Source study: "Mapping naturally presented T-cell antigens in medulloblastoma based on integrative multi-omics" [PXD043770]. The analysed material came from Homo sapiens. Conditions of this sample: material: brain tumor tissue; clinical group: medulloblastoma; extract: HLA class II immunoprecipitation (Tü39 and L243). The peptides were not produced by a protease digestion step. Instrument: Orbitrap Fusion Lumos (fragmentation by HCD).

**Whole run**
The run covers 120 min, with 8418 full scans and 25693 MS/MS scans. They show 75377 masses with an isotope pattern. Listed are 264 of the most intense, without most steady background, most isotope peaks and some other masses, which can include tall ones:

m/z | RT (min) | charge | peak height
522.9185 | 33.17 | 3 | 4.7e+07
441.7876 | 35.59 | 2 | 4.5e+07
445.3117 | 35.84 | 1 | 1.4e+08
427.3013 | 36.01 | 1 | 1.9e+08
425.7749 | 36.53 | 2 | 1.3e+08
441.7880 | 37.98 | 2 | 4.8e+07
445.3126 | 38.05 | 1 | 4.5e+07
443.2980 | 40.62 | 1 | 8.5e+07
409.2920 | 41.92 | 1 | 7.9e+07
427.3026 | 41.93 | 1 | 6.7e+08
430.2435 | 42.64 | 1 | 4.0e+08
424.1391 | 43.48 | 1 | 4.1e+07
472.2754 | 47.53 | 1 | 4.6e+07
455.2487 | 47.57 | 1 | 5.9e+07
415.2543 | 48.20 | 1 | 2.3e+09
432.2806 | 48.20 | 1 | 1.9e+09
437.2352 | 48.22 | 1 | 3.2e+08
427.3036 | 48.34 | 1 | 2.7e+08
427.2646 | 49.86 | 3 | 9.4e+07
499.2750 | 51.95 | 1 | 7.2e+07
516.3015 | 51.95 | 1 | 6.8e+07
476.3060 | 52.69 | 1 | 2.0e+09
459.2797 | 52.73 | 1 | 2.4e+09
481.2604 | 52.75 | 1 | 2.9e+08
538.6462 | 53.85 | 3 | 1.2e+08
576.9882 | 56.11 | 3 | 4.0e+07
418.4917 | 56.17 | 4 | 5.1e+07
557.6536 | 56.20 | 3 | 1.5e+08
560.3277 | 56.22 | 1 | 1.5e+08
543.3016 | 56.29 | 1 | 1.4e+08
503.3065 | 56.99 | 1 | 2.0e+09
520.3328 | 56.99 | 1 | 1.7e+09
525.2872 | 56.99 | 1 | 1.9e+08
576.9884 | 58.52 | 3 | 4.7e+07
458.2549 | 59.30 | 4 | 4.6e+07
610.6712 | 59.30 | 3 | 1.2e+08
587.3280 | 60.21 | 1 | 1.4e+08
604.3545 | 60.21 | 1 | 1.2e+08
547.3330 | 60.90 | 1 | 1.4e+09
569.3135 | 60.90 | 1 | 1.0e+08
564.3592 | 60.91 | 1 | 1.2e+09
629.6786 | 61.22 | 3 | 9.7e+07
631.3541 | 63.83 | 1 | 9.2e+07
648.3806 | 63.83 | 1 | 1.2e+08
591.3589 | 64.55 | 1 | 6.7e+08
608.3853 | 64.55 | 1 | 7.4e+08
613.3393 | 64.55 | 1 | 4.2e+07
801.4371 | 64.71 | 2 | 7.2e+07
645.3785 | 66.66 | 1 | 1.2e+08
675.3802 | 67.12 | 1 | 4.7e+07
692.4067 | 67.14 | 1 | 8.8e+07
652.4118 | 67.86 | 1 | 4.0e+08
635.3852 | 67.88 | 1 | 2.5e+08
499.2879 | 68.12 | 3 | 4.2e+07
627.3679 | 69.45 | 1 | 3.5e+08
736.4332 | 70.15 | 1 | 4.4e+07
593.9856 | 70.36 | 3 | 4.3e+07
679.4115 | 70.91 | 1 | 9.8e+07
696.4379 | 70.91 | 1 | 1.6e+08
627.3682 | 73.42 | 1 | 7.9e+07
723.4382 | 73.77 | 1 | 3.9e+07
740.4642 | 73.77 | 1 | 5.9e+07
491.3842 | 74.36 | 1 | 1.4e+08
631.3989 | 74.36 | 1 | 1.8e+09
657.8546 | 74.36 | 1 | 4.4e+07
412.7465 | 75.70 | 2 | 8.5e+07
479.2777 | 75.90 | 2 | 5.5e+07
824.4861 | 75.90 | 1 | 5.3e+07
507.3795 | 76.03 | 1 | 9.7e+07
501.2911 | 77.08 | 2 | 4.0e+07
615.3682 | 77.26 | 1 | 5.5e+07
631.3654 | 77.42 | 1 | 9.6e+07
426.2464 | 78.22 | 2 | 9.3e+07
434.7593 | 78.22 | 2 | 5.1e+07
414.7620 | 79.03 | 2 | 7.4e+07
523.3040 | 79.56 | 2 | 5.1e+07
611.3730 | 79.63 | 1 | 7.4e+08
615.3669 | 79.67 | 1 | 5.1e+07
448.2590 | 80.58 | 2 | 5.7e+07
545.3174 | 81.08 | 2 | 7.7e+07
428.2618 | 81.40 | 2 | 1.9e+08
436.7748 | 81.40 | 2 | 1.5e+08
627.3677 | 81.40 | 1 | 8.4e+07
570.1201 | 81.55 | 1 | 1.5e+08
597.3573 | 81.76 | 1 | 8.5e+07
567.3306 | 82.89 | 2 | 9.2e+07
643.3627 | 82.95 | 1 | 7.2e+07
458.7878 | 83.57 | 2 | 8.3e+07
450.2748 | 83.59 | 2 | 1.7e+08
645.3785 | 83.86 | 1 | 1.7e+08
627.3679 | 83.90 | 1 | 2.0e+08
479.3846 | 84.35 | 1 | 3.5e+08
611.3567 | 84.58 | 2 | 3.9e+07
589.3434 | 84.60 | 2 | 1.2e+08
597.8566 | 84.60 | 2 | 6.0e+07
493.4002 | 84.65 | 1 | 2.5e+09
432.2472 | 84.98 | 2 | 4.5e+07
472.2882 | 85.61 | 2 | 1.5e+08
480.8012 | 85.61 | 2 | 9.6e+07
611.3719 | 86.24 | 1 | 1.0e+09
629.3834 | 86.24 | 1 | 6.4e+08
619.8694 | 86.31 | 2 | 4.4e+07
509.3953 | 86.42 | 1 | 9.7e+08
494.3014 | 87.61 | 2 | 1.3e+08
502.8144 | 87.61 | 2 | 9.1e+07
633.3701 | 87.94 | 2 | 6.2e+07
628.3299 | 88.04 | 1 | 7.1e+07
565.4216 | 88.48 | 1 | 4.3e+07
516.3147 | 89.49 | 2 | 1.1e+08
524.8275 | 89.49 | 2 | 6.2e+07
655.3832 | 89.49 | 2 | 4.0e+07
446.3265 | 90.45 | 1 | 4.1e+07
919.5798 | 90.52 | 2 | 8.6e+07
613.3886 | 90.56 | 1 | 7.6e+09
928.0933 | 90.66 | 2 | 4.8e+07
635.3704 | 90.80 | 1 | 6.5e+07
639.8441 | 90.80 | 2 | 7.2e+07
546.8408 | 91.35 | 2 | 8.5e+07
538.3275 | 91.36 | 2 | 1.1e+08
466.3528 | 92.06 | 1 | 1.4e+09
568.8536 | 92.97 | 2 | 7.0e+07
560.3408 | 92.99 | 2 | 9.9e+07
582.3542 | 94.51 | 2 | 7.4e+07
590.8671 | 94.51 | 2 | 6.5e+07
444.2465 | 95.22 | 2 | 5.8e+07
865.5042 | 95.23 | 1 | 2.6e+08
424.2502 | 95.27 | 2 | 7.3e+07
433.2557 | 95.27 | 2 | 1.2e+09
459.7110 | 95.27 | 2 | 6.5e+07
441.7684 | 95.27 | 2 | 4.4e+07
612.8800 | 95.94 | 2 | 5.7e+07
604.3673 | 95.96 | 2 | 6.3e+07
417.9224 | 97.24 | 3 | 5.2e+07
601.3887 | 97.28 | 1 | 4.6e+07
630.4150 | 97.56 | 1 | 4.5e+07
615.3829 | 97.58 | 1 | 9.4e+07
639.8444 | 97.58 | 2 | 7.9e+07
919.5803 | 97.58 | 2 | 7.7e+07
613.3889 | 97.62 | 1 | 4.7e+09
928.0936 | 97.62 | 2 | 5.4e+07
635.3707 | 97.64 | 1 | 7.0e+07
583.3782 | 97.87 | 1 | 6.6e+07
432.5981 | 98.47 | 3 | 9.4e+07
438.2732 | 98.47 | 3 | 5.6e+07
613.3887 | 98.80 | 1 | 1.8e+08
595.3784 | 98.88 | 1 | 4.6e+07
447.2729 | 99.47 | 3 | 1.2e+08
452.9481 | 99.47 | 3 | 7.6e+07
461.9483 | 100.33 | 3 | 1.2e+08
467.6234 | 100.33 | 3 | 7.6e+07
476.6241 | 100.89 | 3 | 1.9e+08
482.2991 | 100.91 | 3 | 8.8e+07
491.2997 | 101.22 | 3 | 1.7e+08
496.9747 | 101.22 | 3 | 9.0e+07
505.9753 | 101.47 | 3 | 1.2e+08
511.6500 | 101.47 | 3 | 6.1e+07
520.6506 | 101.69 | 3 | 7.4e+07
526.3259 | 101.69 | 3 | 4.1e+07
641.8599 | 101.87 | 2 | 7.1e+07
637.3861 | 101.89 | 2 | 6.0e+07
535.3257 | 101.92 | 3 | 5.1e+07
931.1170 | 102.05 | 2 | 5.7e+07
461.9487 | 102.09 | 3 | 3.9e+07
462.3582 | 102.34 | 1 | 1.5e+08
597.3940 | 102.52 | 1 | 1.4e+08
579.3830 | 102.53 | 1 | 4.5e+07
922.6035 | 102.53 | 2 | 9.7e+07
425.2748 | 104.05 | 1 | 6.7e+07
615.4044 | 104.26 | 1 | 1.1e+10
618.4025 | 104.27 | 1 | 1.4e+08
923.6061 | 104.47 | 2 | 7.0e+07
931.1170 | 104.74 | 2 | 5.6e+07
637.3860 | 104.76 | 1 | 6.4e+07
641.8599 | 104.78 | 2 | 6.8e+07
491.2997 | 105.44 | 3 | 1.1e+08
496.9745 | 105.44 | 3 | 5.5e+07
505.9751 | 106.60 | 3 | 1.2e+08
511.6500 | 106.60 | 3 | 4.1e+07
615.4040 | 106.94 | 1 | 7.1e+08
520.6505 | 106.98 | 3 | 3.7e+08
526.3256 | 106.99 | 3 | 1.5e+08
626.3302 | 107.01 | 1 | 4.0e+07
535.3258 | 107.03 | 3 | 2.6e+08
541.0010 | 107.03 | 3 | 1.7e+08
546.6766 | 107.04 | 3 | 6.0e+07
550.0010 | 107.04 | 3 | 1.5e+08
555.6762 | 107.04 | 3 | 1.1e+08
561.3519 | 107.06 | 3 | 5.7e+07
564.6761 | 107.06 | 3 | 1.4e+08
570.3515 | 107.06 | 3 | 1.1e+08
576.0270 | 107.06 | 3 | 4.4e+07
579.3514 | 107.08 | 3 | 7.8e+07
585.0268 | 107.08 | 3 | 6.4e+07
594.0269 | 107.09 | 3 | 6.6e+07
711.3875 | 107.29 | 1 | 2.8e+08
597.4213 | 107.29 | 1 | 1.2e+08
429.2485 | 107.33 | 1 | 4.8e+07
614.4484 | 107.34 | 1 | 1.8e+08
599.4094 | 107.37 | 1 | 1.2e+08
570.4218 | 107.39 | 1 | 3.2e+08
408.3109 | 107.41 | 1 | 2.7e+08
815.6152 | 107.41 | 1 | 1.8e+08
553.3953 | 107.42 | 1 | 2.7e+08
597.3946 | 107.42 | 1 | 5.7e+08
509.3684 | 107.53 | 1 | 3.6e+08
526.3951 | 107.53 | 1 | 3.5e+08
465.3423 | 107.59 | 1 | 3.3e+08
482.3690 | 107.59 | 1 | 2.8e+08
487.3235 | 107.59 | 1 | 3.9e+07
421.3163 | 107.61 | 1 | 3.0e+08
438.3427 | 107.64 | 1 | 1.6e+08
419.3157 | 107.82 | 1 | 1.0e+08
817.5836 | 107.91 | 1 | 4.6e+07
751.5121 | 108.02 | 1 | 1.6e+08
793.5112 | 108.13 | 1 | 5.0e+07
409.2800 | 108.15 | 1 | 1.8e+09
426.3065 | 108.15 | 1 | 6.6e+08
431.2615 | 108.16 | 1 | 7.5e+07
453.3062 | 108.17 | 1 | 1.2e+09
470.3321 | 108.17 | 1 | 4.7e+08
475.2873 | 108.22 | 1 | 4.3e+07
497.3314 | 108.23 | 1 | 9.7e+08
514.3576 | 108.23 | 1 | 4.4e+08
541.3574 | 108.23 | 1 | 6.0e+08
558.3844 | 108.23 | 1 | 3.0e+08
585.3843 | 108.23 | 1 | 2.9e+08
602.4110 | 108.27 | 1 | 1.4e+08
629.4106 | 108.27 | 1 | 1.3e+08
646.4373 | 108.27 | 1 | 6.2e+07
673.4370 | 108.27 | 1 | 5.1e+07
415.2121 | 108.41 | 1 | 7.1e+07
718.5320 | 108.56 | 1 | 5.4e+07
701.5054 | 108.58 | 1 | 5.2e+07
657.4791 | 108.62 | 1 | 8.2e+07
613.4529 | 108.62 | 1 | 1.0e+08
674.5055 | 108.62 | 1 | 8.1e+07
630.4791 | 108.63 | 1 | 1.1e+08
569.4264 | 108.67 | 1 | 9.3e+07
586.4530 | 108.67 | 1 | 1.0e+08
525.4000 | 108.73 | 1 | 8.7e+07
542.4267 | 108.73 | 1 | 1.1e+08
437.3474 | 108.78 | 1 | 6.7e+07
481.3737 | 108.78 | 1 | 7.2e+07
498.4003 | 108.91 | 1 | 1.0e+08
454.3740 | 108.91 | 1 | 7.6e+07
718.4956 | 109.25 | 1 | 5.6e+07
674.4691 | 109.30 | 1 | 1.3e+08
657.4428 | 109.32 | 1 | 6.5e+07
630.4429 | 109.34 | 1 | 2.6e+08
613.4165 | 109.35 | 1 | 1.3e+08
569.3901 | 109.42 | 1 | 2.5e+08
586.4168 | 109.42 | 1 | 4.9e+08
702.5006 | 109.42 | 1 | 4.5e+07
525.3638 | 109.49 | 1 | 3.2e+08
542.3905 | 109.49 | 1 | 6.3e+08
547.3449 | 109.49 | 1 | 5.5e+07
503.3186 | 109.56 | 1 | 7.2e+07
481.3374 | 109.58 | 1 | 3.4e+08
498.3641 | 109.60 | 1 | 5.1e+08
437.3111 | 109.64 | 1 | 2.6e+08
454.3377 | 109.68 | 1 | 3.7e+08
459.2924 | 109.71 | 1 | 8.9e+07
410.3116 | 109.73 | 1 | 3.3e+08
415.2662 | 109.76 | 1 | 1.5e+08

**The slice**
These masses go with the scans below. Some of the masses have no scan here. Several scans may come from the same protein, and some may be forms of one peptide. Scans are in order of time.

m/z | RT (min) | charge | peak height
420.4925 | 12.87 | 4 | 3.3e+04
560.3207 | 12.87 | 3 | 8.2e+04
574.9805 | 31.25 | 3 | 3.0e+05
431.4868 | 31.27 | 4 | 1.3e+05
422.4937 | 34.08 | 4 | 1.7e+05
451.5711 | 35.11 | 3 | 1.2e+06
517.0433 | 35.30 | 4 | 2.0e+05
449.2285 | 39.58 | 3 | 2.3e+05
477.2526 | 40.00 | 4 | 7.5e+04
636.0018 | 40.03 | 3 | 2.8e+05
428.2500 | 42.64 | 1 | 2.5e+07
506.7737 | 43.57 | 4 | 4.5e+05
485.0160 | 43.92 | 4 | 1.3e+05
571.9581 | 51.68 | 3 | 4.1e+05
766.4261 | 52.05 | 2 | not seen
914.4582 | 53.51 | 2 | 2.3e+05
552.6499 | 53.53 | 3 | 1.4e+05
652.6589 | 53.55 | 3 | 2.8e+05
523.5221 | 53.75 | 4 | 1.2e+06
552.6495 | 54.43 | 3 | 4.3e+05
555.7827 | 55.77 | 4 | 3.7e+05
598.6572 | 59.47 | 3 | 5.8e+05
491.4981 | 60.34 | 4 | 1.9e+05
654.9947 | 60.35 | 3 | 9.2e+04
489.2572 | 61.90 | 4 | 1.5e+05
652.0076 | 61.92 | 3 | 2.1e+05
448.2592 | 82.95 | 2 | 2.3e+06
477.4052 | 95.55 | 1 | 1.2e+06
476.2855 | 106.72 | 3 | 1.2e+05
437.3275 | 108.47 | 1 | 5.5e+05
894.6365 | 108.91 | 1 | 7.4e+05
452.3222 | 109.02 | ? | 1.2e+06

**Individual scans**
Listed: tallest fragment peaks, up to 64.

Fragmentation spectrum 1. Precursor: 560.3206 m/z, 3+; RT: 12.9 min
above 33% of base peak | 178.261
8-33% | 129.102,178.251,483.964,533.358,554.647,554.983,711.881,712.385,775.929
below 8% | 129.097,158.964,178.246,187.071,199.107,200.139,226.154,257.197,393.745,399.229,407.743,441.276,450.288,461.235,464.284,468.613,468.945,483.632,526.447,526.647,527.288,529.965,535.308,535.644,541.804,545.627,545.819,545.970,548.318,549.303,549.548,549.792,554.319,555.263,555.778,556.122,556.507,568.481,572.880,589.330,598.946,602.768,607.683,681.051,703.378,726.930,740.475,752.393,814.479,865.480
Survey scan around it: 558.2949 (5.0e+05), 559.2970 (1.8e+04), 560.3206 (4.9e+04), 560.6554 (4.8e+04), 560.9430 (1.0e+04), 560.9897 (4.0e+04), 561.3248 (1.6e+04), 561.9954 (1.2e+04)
Peak identities: 461.235: y(4), 589.330: y(5), 752.393: y(6), 865.480: y(7), 711.881: y(12)²⁺, 775.929: y(13)²⁺, 257.197: b(2), 129.102: b(2)²⁺, 814.479: b(7), 407.743: b(7)²⁺, 464.284: b(8)²⁺, 545.819: b(9)²⁺, 187.071: y(2)-H2O, 399.229: b(7)-NH3²⁺, 554.319: precursor-H2O³⁺, 554.647: precursor-NH3³⁺, 548.318: internal YKKQ, 554.983: precursor-NH3³⁺ iso1, 712.385: y(12)²⁺ iso1
Top hit: KKSKENVLYKKQEG
Estimated probability: 90%
Protein: 26S proteasome regulatory subunit 4 (PSMC1, P62191)

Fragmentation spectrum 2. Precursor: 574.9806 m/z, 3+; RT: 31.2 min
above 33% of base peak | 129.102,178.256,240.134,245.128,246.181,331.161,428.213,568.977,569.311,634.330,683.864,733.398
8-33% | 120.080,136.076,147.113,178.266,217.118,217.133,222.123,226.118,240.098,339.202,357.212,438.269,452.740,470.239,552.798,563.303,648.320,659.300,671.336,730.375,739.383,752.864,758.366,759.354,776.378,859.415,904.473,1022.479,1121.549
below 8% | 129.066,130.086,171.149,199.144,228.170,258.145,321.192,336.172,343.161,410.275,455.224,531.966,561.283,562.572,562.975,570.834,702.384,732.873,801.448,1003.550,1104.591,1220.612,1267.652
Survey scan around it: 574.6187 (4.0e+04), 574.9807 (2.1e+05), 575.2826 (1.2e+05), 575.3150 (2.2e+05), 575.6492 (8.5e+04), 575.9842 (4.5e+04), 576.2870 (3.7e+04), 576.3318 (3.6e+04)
Peak identities: 147.113: y(1), 246.181: y(2), 561.283: y(5), 648.320: y(6), 776.378: y(7), 904.473: y(8), 452.740: y(8)²⁺, 1003.550: y(9), 1104.591: y(10), 552.798: y(10)²⁺, 1267.652: y(11), 634.330: y(11)²⁺, 683.864: y(12)²⁺, 733.398: y(13)²⁺, 531.966: y(14)³⁺, 258.145: b(2), 357.212: b(3), 739.383: b(13)²⁺, 129.102: y(1)-H2O, 130.086: y(1)-NH3, 228.170: y(2)-H2O, 758.366: y(7)-H2O, 759.354: y(7)-NH3, 240.134: b(2)-H2O, 339.202: b(3)-H2O, 438.269: b(4)-H2O, 702.384: b(6)-H2O, 801.448: b(7)-H2O, 730.375: b(13)-H2O²⁺, 568.977: precursor-H2O³⁺, 569.311: precursor-NH3³⁺, 171.149: internal VV-CO, 199.144: internal VV, 136.076: immonium Y
Top hit: EKVVYTVKQSAEDVK
Estimated probability: 99%
Protein: Laminin subunit beta-1 (LAMB1, P07942)

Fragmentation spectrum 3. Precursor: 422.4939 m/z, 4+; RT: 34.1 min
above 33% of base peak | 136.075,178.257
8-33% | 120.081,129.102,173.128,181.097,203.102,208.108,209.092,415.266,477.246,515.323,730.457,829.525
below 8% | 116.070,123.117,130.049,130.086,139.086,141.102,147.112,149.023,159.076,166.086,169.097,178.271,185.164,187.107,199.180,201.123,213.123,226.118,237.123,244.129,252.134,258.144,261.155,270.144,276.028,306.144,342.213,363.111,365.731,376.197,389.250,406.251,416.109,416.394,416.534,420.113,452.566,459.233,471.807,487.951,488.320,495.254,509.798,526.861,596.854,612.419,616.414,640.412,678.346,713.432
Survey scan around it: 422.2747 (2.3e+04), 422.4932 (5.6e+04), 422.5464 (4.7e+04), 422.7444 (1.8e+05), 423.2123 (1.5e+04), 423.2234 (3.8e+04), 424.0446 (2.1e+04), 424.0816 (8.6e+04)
Peak identities: 147.112: y(1), 261.155: y(2), 389.250: y(3), 488.320: y(4), 616.414: y(5), 730.457: y(6), 365.731: y(6)²⁺, 829.525: y(7), 415.266: y(7)²⁺, 471.807: y(8)²⁺, 515.323: y(9)²⁺, 596.854: y(10)²⁺, 487.951: y(13)³⁺, 226.118: b(2), 495.254: b(5), 129.102: y(1)-H2O, 130.086: y(1)-NH3, 244.129: y(2)-NH3, 713.432: y(6)-NH3, 208.108: b(2)-H2O, 209.092: b(2)-NH3, 306.144: b(3)-NH3, 376.197: b(4)-H2O, 477.246: b(5)-H2O, 252.134: internal PAT-H2O, 270.144: internal PAT, 342.213: internal VNK, 136.075: immonium Y
Top hit: QPPATYSLVNKVKNK
Estimated probability: 99%
Protein: SLP adapter and CSK-interacting membrane protein (SCIMP, Q6UWF3)

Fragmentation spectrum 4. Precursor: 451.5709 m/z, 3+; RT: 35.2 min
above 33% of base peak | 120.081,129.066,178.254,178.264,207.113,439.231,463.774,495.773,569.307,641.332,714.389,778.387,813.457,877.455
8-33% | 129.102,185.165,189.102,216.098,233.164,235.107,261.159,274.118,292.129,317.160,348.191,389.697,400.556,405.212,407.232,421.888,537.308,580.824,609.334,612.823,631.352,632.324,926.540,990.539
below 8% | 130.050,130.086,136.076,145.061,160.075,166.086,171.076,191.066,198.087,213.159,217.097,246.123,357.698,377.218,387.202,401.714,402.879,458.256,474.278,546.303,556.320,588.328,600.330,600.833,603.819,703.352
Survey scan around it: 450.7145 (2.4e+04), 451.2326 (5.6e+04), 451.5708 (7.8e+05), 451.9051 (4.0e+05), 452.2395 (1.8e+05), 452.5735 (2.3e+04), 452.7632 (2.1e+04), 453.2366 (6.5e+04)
Peak identities: 191.066: y(2), 631.352: y(6), 778.387: y(7), 389.697: y(7)²⁺, 877.455: y(8), 439.231: y(8)²⁺, 990.539: y(9), 495.773: y(9)²⁺, 569.307: y(10)²⁺, 612.823: y(11)²⁺, 641.332: y(12)²⁺, 129.066: b(2), 216.098: b(3), 556.320: y(5)-H2O, 714.389: y(7)-CH4SO, 357.698: y(7)-CH4SO²⁺, 813.457: y(8)-CH4SO, 407.232: y(8)-CH4SO²⁺, 926.540: y(9)-CH4SO, 463.774: y(9)-CH4SO²⁺, 537.308: y(10)-CH4SO²⁺, 580.824: y(11)-CH4SO²⁺, 603.819: y(11)-H2O²⁺, 609.334: y(12)-CH4SO²⁺, 632.324: y(12)-H2O²⁺, 198.087: b(3)-H2O, 145.061: internal GS, 185.165: internal LV-CO, 207.113: internal SF-CO, 213.159: internal LV, 217.097: internal SF-H2O, 233.164: internal FL-CO, 235.107: internal SF, 261.159: internal FL, 274.118: internal GSF-H2O, 292.129: internal GSF, 348.191: internal SFL, 405.212: internal GSFL, 120.081: immonium F
Top hit: AGSFLVM[Oxidation]GRKVDG
Estimated probability: 99%
Protein: Secreted frizzled-related protein 5 (SFRP5, Q5T4F7)

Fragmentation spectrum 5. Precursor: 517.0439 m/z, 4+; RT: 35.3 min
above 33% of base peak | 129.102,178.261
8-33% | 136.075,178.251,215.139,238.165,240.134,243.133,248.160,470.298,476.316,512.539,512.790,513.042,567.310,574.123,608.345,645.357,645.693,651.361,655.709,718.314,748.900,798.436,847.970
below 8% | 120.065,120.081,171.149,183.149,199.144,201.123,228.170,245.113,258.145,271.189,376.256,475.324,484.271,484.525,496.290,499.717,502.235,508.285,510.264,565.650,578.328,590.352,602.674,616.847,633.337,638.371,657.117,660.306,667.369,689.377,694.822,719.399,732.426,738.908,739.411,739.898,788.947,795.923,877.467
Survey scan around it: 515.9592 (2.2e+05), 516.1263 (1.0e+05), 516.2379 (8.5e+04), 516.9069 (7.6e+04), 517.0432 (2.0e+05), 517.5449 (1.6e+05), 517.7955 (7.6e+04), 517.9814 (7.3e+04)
Peak identities: 120.065: y(1), 248.160: y(2), 376.256: y(3), 475.324: y(4), 238.165: y(4)²⁺, 590.352: y(5), 719.399: y(6), 877.467: y(8), 567.310: y(10)²⁺, 616.847: y(11)²⁺, 667.369: y(12)²⁺, 748.900: y(13)²⁺, 798.436: y(14)²⁺, 847.970: y(15)²⁺, 565.650: y(15)³⁺, 608.345: y(16)³⁺, 651.361: y(17)³⁺, 243.133: b(2), 470.298: b(4), 732.426: b(6), 638.371: b(11)²⁺, 795.923: b(14)²⁺, 739.898: y(13)-H2O²⁺, 215.139: a(2), 512.539: precursor-H2O⁴⁺, 512.790: precursor-NH3⁴⁺, 171.149: internal VV-CO, 199.144: internal VV, 201.123: internal TV, 228.170: internal KV, 240.134: internal EK-H2O, 258.145: internal EK, 136.075: immonium Y, 513.042: precursor-NH3⁴⁺ iso1
Top hit: IEKVVYTVKQSAEDVKKT
Estimated probability: 99%
Protein: Laminin subunit beta-1 (LAMB1, P07942)

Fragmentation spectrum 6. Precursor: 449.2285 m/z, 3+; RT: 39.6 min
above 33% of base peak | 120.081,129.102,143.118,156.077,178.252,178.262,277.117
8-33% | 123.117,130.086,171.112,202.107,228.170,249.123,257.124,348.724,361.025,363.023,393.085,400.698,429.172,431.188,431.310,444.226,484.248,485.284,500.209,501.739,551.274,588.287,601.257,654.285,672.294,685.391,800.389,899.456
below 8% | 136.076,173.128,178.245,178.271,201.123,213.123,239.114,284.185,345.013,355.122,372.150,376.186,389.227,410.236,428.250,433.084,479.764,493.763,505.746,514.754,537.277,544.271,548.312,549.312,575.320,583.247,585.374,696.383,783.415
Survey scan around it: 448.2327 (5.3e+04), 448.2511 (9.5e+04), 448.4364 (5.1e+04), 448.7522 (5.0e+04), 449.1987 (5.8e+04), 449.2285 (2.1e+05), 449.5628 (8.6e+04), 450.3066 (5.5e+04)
Peak identities: 156.077: y(1), 257.124: y(2), 372.150: y(3), 429.172: y(4), 500.209: y(5), 601.257: y(6), 672.294: y(7), 800.389: y(8), 400.698: y(8)²⁺, 899.456: y(9), 514.754: y(10)²⁺, 588.287: y(11)²⁺, 171.112: b(2), 239.114: y(2)-H2O, 583.247: y(6)-H2O, 654.285: y(7)-H2O, 505.746: y(10)-H2O²⁺, 143.118: a(2), 228.170: internal VK, 249.123: internal FE-CO, 277.117: internal FE, 376.186: internal FEV, 428.250: internal EVKA, 120.081: immonium F
Top hit: GIFEVKATAGDTH
Estimated probability: 99%
Protein: Heat shock 70 kDa protein 1A (HSPA1A, P0DMV8) (or a close relative)

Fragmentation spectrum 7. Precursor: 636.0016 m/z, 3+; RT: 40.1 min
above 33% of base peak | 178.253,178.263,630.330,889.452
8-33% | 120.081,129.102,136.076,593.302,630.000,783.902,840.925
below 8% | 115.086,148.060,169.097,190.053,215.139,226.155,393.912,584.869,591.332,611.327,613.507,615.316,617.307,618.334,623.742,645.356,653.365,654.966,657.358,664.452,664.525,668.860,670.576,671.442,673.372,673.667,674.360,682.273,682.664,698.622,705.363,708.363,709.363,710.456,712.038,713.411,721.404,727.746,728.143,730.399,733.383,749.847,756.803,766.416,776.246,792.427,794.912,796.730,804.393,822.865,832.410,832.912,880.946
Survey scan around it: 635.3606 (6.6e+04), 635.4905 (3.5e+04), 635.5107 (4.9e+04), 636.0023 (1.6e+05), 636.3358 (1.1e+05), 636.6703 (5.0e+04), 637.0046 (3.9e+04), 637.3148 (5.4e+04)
Peak identities: 615.316: y(6), 668.860: y(12)²⁺, 733.383: y(13)²⁺, 783.902: y(14)²⁺, 840.925: y(15)²⁺, 889.452: y(16)²⁺, 593.302: y(16)³⁺, 226.155: b(2), 804.393: b(7), 832.410: y(15)-NH3²⁺, 880.946: y(16)-NH3²⁺, 794.912: b(14)-NH3²⁺, 630.000: precursor-H2O³⁺, 630.330: precursor-NH3³⁺, 120.081: immonium F, 136.076: immonium Y, 832.912: y(15)-NH3²⁺ iso1
Top hit: KPNTEYAFRLAARSPQG
Estimated probability: 90%
Protein: Receptor-type tyrosine-protein phosphatase S (PTPRS, Q13332)

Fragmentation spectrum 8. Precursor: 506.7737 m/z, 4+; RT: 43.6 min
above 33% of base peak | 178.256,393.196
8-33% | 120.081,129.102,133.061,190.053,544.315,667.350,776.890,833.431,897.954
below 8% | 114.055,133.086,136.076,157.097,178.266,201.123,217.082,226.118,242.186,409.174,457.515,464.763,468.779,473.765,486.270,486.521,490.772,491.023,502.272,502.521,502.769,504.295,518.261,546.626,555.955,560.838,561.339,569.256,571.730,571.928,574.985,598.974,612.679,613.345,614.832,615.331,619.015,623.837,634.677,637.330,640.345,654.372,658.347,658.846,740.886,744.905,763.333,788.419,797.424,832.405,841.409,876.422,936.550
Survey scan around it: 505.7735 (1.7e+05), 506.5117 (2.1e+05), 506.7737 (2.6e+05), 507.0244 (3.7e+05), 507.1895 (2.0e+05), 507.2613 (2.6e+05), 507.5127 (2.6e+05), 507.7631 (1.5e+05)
Peak identities: 623.837: y(10)²⁺, 667.350: y(11)²⁺, 740.886: y(12)²⁺, 797.424: y(13)²⁺, 190.053: b(1), 544.315: b(4), 640.345: b(15)³⁺, 217.082: y(2)-H2O, 614.832: y(10)-H2O²⁺, 658.347: y(11)-H2O²⁺, 658.846: y(11)-NH3²⁺, 788.419: y(13)-H2O²⁺, 490.772: precursor-CH4SO⁴⁺, 502.272: precursor-H2O⁴⁺, 502.521: precursor-NH3⁴⁺, 120.081: immonium F, 491.023: precursor-CH4SO⁴⁺ iso1, 502.769: precursor-NH3⁴⁺ iso1, 615.331: y(10)-H2O²⁺ iso1
Top hit: [Acetyl]-M[Oxidation]IKLFSLKQQKKEEES
Estimated probability: 90%
Protein: NEDD8-conjugating enzyme Ubc12 (UBE2M, P61081)

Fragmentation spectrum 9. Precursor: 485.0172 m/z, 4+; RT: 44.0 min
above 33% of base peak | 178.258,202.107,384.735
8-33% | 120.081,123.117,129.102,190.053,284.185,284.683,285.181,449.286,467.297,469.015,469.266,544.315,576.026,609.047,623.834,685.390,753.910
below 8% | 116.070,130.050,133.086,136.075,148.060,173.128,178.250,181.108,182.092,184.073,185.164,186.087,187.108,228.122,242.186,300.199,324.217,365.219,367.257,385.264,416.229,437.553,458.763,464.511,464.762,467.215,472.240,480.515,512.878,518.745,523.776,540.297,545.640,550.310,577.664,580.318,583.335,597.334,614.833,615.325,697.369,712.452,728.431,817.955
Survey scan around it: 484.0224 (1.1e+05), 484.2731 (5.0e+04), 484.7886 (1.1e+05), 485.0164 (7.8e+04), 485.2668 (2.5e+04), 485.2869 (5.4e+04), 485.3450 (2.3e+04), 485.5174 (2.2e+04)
Against scan 8, the neutral mass is about 87.03 Da lighter. Recurring here: scan 8's b(1) and b(4). Moved by the same mass, divided by the ion's charge: scan 8's y(10)²⁺ to 580.318 (y(9)²⁺ here), y(11)²⁺ to 623.834 (y(10)²⁺ here), y(12)²⁺ to 697.369 (y(11)²⁺ here), y(13)²⁺ to 753.910 (y(12)²⁺ here).
Peak identities: 148.060: y(1), 523.776: y(8)²⁺, 580.318: y(9)²⁺, 623.834: y(10)²⁺, 416.229: y(10)³⁺, 697.369: y(11)²⁺, 753.910: y(12)²⁺, 817.955: y(13)²⁺, 545.640: y(13)³⁺, 583.335: y(14)³⁺, 190.053: b(1), 544.315: b(4), 597.334: b(14)³⁺, 130.050: y(1)-H2O, 614.833: y(10)-H2O²⁺, 615.325: y(10)-NH3²⁺, 469.015: precursor-CH4SO⁴⁺, 480.515: precursor-H2O⁴⁺, 120.081: immonium F, 469.266: precursor-CH4SO⁴⁺ iso1
Top hit: [Acetyl]-M[Oxidation]IKLFSLKQQKKEEE
Estimated probability: 99%
Protein: NEDD8-conjugating enzyme Ubc12 (UBE2M, P61081)

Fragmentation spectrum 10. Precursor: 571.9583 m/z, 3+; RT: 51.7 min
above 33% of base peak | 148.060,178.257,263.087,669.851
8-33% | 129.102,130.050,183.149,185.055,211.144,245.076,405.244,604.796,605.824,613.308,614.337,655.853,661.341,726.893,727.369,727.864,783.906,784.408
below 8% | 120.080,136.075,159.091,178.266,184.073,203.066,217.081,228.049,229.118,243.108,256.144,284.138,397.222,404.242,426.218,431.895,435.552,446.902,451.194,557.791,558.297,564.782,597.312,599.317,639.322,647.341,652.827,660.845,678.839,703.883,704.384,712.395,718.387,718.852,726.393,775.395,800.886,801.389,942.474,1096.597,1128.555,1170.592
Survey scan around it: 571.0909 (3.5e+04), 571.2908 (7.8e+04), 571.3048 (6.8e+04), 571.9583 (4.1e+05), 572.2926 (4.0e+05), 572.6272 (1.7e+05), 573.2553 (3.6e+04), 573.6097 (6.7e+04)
Peak identities: 148.060: y(1), 263.087: y(2), 800.886: y(13)²⁺, 211.144: b(2), 397.222: b(3), 1096.597: b(9), 605.824: b(10)²⁺, 669.851: b(11)²⁺, 726.393: b(12)²⁺, 783.906: b(13)²⁺, 130.050: y(1)-H2O, 245.076: y(2)-H2O, 597.312: b(10)-NH3²⁺, 660.845: b(11)-H2O²⁺, 661.341: b(11)-NH3²⁺, 775.395: b(13)-NH3²⁺, 183.149: a(2), 229.118: internal ID, 243.108: internal NQ, 256.144: internal PW-CO, 284.138: internal PW, 136.075: immonium Y, 159.091: immonium W, 726.893: b(12)²⁺ iso1, 784.408: b(13)²⁺ iso1, 801.389: y(13)²⁺ iso1
Top hit: LPWGYKHTLNQIDE
Estimated probability: 99%
Protein: Alpha-2-HS-glycoprotein (AHSG, P02765)

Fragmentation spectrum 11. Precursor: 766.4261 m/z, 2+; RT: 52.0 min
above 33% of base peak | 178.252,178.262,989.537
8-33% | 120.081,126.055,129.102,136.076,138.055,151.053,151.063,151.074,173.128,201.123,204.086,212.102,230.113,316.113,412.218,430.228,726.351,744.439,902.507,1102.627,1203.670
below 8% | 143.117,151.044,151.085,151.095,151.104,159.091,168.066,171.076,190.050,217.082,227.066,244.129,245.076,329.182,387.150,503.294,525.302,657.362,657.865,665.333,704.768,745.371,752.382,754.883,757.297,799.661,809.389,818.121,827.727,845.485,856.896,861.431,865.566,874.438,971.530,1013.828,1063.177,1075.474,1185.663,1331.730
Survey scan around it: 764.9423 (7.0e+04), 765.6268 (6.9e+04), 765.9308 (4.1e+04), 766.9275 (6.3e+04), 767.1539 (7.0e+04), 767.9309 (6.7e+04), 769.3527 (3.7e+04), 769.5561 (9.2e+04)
Peak identities: 503.294: y(5), 744.439: y(8), 845.485: y(9), 902.507: y(10), 989.537: y(11), 1102.627: y(12), 1203.670: y(13), 1331.730: y(14), 201.123: b(2), 329.182: b(3), 430.228: b(4), 1185.663: b(12), 971.530: y(11)-H2O, 657.362: y(14)-H2O²⁺, 412.218: b(4)-H2O, 525.302: b(5)-H2O, 173.128: a(2), 212.102: internal TGA-H2O, 230.113: internal TGA, 657.865: y(14)-H2O²⁺ iso1
Top hit: TVQTISGTGALRIGAS
Estimated probability: 99%
Protein: Aspartate aminotransferase, mitochondrial (GOT2, P00505)

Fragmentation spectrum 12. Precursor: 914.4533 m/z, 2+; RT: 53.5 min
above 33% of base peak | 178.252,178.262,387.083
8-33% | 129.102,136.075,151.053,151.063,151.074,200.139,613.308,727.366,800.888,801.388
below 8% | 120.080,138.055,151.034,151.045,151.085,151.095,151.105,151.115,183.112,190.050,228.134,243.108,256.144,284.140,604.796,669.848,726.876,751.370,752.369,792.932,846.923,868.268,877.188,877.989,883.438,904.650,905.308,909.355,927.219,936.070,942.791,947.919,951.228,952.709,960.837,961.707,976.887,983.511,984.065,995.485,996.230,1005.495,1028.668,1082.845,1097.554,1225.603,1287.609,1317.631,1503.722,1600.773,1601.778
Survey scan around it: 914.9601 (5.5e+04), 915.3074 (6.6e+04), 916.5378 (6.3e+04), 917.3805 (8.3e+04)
Peak identities: 1317.631: y(11), 1503.722: y(12), 752.369: y(12)²⁺, 1600.773: y(13), 800.888: y(13)²⁺, 228.134: b(2), 1097.554: b(9), 726.876: b(12)²⁺, 200.139: a(2), 136.075: immonium Y, 801.388: y(13)²⁺ iso1, 1601.778: y(13) iso1
Top hit: NLPWGYKHTLNQIDE
Estimated probability: 90%
Protein: Alpha-2-HS-glycoprotein (AHSG, P02765)

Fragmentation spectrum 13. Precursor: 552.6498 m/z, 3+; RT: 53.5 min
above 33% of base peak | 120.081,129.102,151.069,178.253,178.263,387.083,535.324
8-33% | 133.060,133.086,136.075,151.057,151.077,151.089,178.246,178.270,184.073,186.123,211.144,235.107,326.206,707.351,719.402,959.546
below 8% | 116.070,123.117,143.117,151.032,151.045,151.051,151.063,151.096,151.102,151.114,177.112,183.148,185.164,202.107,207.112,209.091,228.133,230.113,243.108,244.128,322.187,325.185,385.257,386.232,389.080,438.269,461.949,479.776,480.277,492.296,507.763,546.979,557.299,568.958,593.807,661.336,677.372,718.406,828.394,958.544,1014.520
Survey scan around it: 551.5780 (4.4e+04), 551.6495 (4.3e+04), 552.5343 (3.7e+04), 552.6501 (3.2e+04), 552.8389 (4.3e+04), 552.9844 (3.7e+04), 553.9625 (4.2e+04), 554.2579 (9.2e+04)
Peak identities: none made
Top hit: not identified

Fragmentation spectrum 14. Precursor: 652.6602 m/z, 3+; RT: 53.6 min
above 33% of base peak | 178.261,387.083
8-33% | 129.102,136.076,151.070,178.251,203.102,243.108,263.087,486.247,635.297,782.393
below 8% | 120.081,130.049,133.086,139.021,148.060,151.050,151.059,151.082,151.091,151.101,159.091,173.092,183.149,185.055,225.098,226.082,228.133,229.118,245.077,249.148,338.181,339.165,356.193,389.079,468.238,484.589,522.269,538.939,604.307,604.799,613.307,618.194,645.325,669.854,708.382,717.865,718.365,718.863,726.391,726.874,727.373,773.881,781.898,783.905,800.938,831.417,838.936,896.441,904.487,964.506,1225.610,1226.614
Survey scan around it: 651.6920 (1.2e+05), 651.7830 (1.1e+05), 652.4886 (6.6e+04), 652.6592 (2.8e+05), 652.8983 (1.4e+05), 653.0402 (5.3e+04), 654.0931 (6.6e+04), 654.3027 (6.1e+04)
Relative to scan 10, this peptide measures about 242.11 Da heavier. Recurring here: that scan's y(1) and y(2). Shifted by that mass, divided by the ion's charge: that scan's b(10)²⁺ to 726.874 (b(12)²⁺ here).
Peak identities: 148.060: y(1), 263.087: y(2), 243.108: b(2), 356.193: b(3), 1225.610: b(10), 613.307: b(10)²⁺, 669.854: b(11)²⁺, 726.874: b(12)²⁺, 130.049: y(1)-H2O, 245.077: y(2)-H2O, 225.098: b(2)-H2O, 226.082: b(2)-NH3, 338.181: b(3)-H2O, 339.165: b(3)-NH3, 604.307: b(10)-H2O²⁺, 604.799: b(10)-NH3²⁺, 717.865: b(12)-H2O²⁺, 718.365: b(12)-NH3²⁺, 781.898: b(13)-H2O²⁺, 782.393: b(13)-NH3²⁺, 838.936: b(14)-NH3²⁺, 896.441: b(15)-NH3²⁺, 486.247: internal GYKH, 136.076: immonium Y, 159.091: immonium W, 718.863: b(12)-NH3²⁺ iso1, 727.373: b(12)²⁺ iso1, 1226.614: b(10) iso1
Top hit: QNLPWGYKHTLNQIDE
Estimated probability: 90%
Protein: Alpha-2-HS-glycoprotein (AHSG, P02765)

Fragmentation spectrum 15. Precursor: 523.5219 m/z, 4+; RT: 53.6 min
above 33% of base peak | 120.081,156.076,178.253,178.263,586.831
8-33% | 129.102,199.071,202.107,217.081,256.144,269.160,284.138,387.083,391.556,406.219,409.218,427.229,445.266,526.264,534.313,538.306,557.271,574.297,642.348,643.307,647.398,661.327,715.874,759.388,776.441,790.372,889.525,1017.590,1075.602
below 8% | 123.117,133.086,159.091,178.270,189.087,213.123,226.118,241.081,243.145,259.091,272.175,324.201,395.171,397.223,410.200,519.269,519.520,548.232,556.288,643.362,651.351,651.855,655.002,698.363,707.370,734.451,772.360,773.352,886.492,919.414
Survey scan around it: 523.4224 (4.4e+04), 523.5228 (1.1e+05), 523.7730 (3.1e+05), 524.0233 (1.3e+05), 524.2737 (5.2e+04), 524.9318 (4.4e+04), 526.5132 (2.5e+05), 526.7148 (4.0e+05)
Peak identities: 156.076: y(1), 269.160: y(2), 406.219: y(3), 534.313: y(4), 647.398: y(5), 324.201: y(5)²⁺, 776.441: y(6), 889.525: y(7), 445.266: y(7)²⁺, 1075.602: y(8), 538.306: y(8)²⁺, 586.831: y(9)²⁺, 391.556: y(9)³⁺, 651.351: y(10)²⁺, 715.874: y(11)²⁺, 759.388: y(12)²⁺, 243.145: b(2), 427.229: b(4), 574.297: b(5), 661.327: b(6), 790.372: b(7), 919.414: b(8), 642.348: y(10)-H2O²⁺, 226.118: b(2)-NH3, 409.218: b(4)-H2O, 410.200: b(4)-NH3, 556.288: b(5)-H2O, 557.271: b(5)-NH3, 772.360: b(7)-H2O, 773.352: b(7)-NH3, 519.269: precursor-NH3⁴⁺, 189.087: internal SE-CO, 199.071: internal SE-H2O, 217.081: internal SE, 241.081: internal EE-H2O, 256.144: internal PW-CO, 259.091: internal EE, 284.138: internal PW, 397.223: internal PWL, 526.264: internal EPWL, 548.232: internal PSFSE, 120.081: immonium F, 159.091: immonium W, 519.520: precursor-NH3⁴⁺ iso1, 651.855: y(10)²⁺ iso1
Top hit: KNPSFSEEPWLEIKHLH
Estimated probability: 99%
Protein: Nesprin-2 (SYNE2, Q8WXH0)

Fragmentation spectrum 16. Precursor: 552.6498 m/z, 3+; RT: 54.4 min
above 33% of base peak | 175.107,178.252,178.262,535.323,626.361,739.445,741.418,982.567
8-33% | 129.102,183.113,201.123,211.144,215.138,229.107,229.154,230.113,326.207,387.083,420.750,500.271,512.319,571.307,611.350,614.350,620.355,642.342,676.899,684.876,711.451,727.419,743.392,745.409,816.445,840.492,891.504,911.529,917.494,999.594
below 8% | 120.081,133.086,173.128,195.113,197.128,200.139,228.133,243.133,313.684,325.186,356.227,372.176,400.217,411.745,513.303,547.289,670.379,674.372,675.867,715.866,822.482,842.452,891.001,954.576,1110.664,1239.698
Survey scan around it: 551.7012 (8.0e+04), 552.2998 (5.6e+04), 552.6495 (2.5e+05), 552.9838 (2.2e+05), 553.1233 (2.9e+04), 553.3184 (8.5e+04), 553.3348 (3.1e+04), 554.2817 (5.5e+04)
Peak identities: 175.107: y(2), 674.372: y(6), 745.409: y(7), 816.445: y(8), 917.494: y(9), 512.319: b(4), 626.361: b(5), 313.684: b(5)²⁺, 739.445: b(6), 840.492: b(7), 420.750: b(7)²⁺, 911.529: b(8), 982.567: b(9), 1110.664: b(10), 1239.698: b(11), 620.355: b(11)²⁺, 676.899: b(12)²⁺, 741.418: b(13)²⁺, 400.217: y(8)-NH3²⁺, 684.876: y(13)-H2O²⁺, 822.482: b(7)-H2O, 411.745: b(7)-H2O²⁺, 611.350: b(11)-H2O²⁺, 711.451: a(6), 954.576: a(9), 197.128: internal IT-H2O, 200.139: internal AK, 215.138: internal IT, 228.133: internal LN, 243.133: internal EL, 372.176: internal EIE, 500.271: internal KEIE
Top hit: LRELNITAAKEIEVG
Estimated probability: 99%
Protein: Small ribosomal subunit protein eS7 (RPS7, P62081)

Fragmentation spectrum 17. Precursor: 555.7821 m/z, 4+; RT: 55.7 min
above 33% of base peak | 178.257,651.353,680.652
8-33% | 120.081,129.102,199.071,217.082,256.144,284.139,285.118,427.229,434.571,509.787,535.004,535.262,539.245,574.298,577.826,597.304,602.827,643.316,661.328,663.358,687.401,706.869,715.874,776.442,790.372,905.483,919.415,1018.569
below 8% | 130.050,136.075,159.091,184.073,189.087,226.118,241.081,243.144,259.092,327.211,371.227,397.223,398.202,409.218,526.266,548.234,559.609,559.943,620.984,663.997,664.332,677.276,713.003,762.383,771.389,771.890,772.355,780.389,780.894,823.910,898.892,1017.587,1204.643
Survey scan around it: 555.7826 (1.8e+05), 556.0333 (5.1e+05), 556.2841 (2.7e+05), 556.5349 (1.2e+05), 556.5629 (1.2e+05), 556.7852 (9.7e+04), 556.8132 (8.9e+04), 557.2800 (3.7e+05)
Against scan 15, the neutral mass is about 129.04 Da heavier. The peaks in common include scan 15's b(2), b(4), b(5), b(6), b(7) and b(8). Shifted by that mass: scan 15's y(1) to 285.118 (y(2) here), y(2) to 398.202 (y(3) here), y(3) to 535.262 (y(4) here), y(4) to 663.358 (y(5) here), y(5) to 776.442 (y(6) here).
Peak identities: 285.118: y(2), 398.202: y(3), 535.262: y(4), 663.358: y(5), 776.442: y(6), 905.483: y(7), 1018.569: y(8), 509.787: y(8)²⁺, 1204.643: y(9), 602.827: y(9)²⁺, 651.353: y(10)²⁺, 434.571: y(10)³⁺, 715.874: y(11)²⁺, 780.389: y(12)²⁺, 823.910: y(13)²⁺, 243.144: b(2), 427.229: b(4), 574.298: b(5), 661.328: b(6), 790.372: b(7), 919.415: b(8), 130.050: y(1)-H2O, 706.869: y(11)-H2O²⁺, 771.389: y(12)-H2O²⁺, 771.890: y(12)-NH3²⁺, 226.118: b(2)-NH3, 409.218: b(4)-H2O, 643.316: b(6)-H2O, 772.355: b(7)-H2O, 189.087: internal SE-CO, 199.071: internal SE-H2O, 217.082: internal SE, 241.081: internal EE-H2O, 256.144: internal PW-CO, 259.092: internal EE, 284.139: internal PW, 371.227: internal EIK, 397.223: internal PWL, 526.266: internal EPWL, 548.234: internal PSFSE, 677.276: internal PSFSEE, 120.081: immonium F, 159.091: immonium W, 780.894: y(12)²⁺ iso1
Top hit: KNPSFSEEPWLEIKHLHE
Estimated probability: 99%
Protein: Nesprin-2 (SYNE2, Q8WXH0)

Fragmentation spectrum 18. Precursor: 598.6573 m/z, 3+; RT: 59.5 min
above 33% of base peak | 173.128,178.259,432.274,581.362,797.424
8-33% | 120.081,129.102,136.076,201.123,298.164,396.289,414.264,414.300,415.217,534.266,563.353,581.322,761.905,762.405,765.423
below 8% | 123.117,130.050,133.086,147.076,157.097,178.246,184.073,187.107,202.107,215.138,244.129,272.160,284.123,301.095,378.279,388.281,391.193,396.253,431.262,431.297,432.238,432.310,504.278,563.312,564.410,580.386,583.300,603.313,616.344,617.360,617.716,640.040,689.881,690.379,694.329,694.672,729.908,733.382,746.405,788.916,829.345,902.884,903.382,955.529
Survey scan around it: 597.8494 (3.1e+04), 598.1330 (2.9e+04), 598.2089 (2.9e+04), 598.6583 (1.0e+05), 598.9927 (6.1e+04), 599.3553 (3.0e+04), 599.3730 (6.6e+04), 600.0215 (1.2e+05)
Peak identities: 616.344: y(11)²⁺, 689.881: y(12)²⁺, 761.905: y(14)²⁺, 797.424: y(15)²⁺, 201.123: b(2), 272.160: b(3), 955.529: y(9)-CH4SO, 729.908: y(14)-CH4SO²⁺, 765.423: y(15)-CH4SO²⁺, 788.916: y(15)-NH3²⁺, 173.128: a(2), 120.081: immonium F, 690.379: y(12)²⁺ iso1, 762.405: y(14)²⁺ iso1
Top hit: SLAGSFLVM[Oxidation]GRKVDGQL
Estimated probability: 90%
Protein: Secreted frizzled-related protein 5 (SFRP5, Q5T4F7)

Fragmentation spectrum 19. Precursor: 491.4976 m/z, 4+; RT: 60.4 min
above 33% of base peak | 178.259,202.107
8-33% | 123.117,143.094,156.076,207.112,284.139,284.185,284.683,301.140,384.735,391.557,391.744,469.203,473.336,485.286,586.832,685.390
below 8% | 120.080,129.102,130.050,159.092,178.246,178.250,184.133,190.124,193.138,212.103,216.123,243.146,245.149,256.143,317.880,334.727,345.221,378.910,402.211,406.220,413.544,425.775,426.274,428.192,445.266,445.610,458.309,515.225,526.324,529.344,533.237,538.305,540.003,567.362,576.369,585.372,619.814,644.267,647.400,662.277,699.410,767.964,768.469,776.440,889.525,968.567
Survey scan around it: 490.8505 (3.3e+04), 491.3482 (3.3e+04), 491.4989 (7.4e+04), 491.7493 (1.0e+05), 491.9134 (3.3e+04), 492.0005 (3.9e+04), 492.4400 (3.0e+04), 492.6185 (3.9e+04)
Against scan 15, this peptide measures about 128.10 Da lighter. Shared peaks include that scan's y(3), y(5), y(6), y(7), y(7)²⁺, y(8)²⁺, y(9)²⁺ and y(9)³⁺. Shifted by that mass: scan 15's b(6) to 533.237 (b(5) here), b(7) to 662.277 (b(6) here).
Peak identities: 156.076: y(1), 406.220: y(3), 647.400: y(5), 776.440: y(6), 889.525: y(7), 445.266: y(7)²⁺, 538.305: y(8)²⁺, 586.832: y(9)²⁺, 391.557: y(9)³⁺, 212.103: b(2), 533.237: b(5), 662.277: b(6), 428.192: b(4)-H2O, 515.225: b(5)-H2O, 644.267: b(6)-H2O, 120.080: immonium F, 159.092: immonium W
Top hit: NPSFSEEPWLEIKHLH
Estimated probability: 99%
Protein: Nesprin-2 (SYNE2, Q8WXH0)

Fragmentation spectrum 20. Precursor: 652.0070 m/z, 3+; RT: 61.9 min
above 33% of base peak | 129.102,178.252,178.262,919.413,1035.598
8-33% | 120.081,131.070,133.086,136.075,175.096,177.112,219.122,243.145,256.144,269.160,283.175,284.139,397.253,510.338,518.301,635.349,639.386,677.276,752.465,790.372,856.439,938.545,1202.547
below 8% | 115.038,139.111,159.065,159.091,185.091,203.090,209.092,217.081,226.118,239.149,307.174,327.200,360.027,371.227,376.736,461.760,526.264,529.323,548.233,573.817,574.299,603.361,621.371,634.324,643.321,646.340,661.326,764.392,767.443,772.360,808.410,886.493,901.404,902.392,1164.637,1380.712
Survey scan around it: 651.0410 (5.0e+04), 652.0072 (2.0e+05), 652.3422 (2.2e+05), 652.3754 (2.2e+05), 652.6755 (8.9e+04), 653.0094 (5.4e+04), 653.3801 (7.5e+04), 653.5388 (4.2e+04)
Relative to scan 15, this peptide measures about 137.06 Da lighter. The peaks in common include scan 15's b(2), b(5), b(6), b(7) and b(8). Moved by the same mass: that scan's y(3) to 269.160 (y(2) here), y(4) to 397.253 (y(3) here), y(5) to 510.338 (y(4) here), y(6) to 639.386 (y(5) here), y(7) to 752.465 (y(6) here).
Peak identities: 269.160: y(2), 397.253: y(3), 510.338: y(4), 639.386: y(5), 752.465: y(6), 376.736: y(6)²⁺, 938.545: y(7), 1035.598: y(8), 518.301: y(8)²⁺, 1164.637: y(9), 1380.712: y(11), 764.392: y(12)²⁺, 856.439: y(14)²⁺, 243.145: b(2), 574.299: b(5), 661.326: b(6), 790.372: b(7), 919.413: b(8), 1202.547: b(10), 621.371: y(5)-H2O, 573.817: y(9)-H2O²⁺, 226.118: b(2)-NH3, 643.321: b(6)-H2O, 772.360: b(7)-H2O, 901.404: b(8)-H2O, 902.392: b(8)-NH3, 185.091: internal PS, 217.081: internal SE, 256.144: internal PW-CO, 284.139: internal PW, 371.227: internal EIK, 526.264: internal EPWL, 548.233: internal PSFSE, 677.276: internal PSFSEE, 767.443: internal PWLEIK, 120.081: immonium F, 159.091: immonium W
Top hit: KNPSFSEEPWLEIKHL
Estimated probability: 99%
Protein: Nesprin-2 (SYNE2, Q8WXH0)

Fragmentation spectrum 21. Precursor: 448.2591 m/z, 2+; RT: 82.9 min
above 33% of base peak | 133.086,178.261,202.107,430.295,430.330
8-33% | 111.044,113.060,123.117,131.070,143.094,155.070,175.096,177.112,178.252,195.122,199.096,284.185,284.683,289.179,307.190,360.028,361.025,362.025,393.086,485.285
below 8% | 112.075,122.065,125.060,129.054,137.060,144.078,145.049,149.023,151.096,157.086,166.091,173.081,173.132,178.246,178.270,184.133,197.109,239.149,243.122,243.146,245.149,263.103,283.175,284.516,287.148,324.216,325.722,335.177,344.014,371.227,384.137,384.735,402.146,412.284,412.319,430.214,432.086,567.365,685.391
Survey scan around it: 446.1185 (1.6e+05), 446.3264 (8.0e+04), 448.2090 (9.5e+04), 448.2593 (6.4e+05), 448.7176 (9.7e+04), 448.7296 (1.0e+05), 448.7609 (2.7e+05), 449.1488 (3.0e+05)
Peak identities: none made
Top hit: unassigned

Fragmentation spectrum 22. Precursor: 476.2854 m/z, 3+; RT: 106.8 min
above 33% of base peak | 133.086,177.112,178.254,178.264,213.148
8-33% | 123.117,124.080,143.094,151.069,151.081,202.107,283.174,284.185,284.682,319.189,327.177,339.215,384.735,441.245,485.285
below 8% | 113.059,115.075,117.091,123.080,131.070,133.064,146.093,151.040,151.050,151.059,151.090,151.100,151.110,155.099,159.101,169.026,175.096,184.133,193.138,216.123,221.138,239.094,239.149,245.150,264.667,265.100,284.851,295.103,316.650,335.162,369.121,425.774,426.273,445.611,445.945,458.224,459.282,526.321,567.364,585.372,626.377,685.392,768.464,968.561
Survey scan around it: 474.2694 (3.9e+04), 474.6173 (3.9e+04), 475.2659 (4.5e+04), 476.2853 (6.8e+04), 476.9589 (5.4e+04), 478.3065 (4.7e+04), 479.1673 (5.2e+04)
Peak identities: none made
Top hit: no peptide assigned

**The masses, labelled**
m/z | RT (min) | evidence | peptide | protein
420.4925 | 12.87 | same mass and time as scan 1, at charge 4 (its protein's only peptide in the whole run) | KKSKENVLYKKQEG | PSMC1 (rests on one peptide)
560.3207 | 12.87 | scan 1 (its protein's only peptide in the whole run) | KKSKENVLYKKQEG | PSMC1 (rests on one peptide)
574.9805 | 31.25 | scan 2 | EKVVYTVKQSAEDVK | LAMB1
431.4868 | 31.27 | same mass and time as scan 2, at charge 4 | EKVVYTVKQSAEDVK | LAMB1
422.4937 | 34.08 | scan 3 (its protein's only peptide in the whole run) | QPPATYSLVNKVKNK | SCIMP (rests on one peptide)
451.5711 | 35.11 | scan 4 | AGSFLVM[Oxidation]GRKVDG | SFRP5
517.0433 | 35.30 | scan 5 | IEKVVYTVKQSAEDVKKT | LAMB1
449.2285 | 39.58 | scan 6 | GIFEVKATAGDTH | HSPA1A (or a close relative)
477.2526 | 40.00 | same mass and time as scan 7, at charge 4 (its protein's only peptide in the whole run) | KPNTEYAFRLAARSPQG | PTPRS (rests on one peptide)
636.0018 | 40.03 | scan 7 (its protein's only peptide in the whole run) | KPNTEYAFRLAARSPQG | PTPRS (rests on one peptide)
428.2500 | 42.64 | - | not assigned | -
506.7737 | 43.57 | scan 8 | [Acetyl]-M[Oxidation]IKLFSLKQQKKEEES | UBE2M
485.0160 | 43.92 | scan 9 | [Acetyl]-M[Oxidation]IKLFSLKQQKKEEE | UBE2M
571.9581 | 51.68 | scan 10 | LPWGYKHTLNQIDE | AHSG
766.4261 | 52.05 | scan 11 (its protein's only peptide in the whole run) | TVQTISGTGALRIGAS | GOT2 (rests on one peptide)
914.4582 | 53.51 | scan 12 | NLPWGYKHTLNQIDE | AHSG
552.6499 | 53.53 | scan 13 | not assigned | -
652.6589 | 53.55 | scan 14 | QNLPWGYKHTLNQIDE | AHSG
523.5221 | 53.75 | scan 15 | KNPSFSEEPWLEIKHLH | SYNE2
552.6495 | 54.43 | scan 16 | LRELNITAAKEIEVG | RPS7
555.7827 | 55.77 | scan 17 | KNPSFSEEPWLEIKHLHE | SYNE2
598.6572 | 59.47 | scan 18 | SLAGSFLVM[Oxidation]GRKVDGQL | SFRP5
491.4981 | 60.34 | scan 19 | NPSFSEEPWLEIKHLH | SYNE2
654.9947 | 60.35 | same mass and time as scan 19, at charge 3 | NPSFSEEPWLEIKHLH | SYNE2
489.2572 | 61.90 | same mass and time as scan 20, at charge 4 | KNPSFSEEPWLEIKHL | SYNE2
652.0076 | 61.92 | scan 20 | KNPSFSEEPWLEIKHL | SYNE2
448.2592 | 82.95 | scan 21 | not assigned | -
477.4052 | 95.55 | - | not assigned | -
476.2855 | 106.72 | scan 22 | not assigned | -
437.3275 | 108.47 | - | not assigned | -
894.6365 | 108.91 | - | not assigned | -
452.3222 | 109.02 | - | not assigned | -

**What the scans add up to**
- Scans 2 and 5: 2 peptides of Laminin subunit beta-1 (LAMB1, P07942). These scans cover residues 1672-1689 of its 1786 residues.
- Scans 4 and 18: 2 peptides of Secreted frizzled-related protein 5 (SFRP5, Q5T4F7). These scans cover residues 260-276 of its 317 residues.
- Scans 8 and 9: 2 peptides of NEDD8-conjugating enzyme Ubc12 (UBE2M, P61081). These scans cover residues 1-16 of its 183 residues.
- Scans 10, 12 and 14: 3 peptides of Alpha-2-HS-glycoprotein (AHSG, P02765). These scans cover residues 50-65 of its 367 residues.
- Scans 15, 17, 19 and 20: 4 peptides of Nesprin-2 (SYNE2, Q8WXH0). These scans cover residues 2214-2231 of its 6885 residues.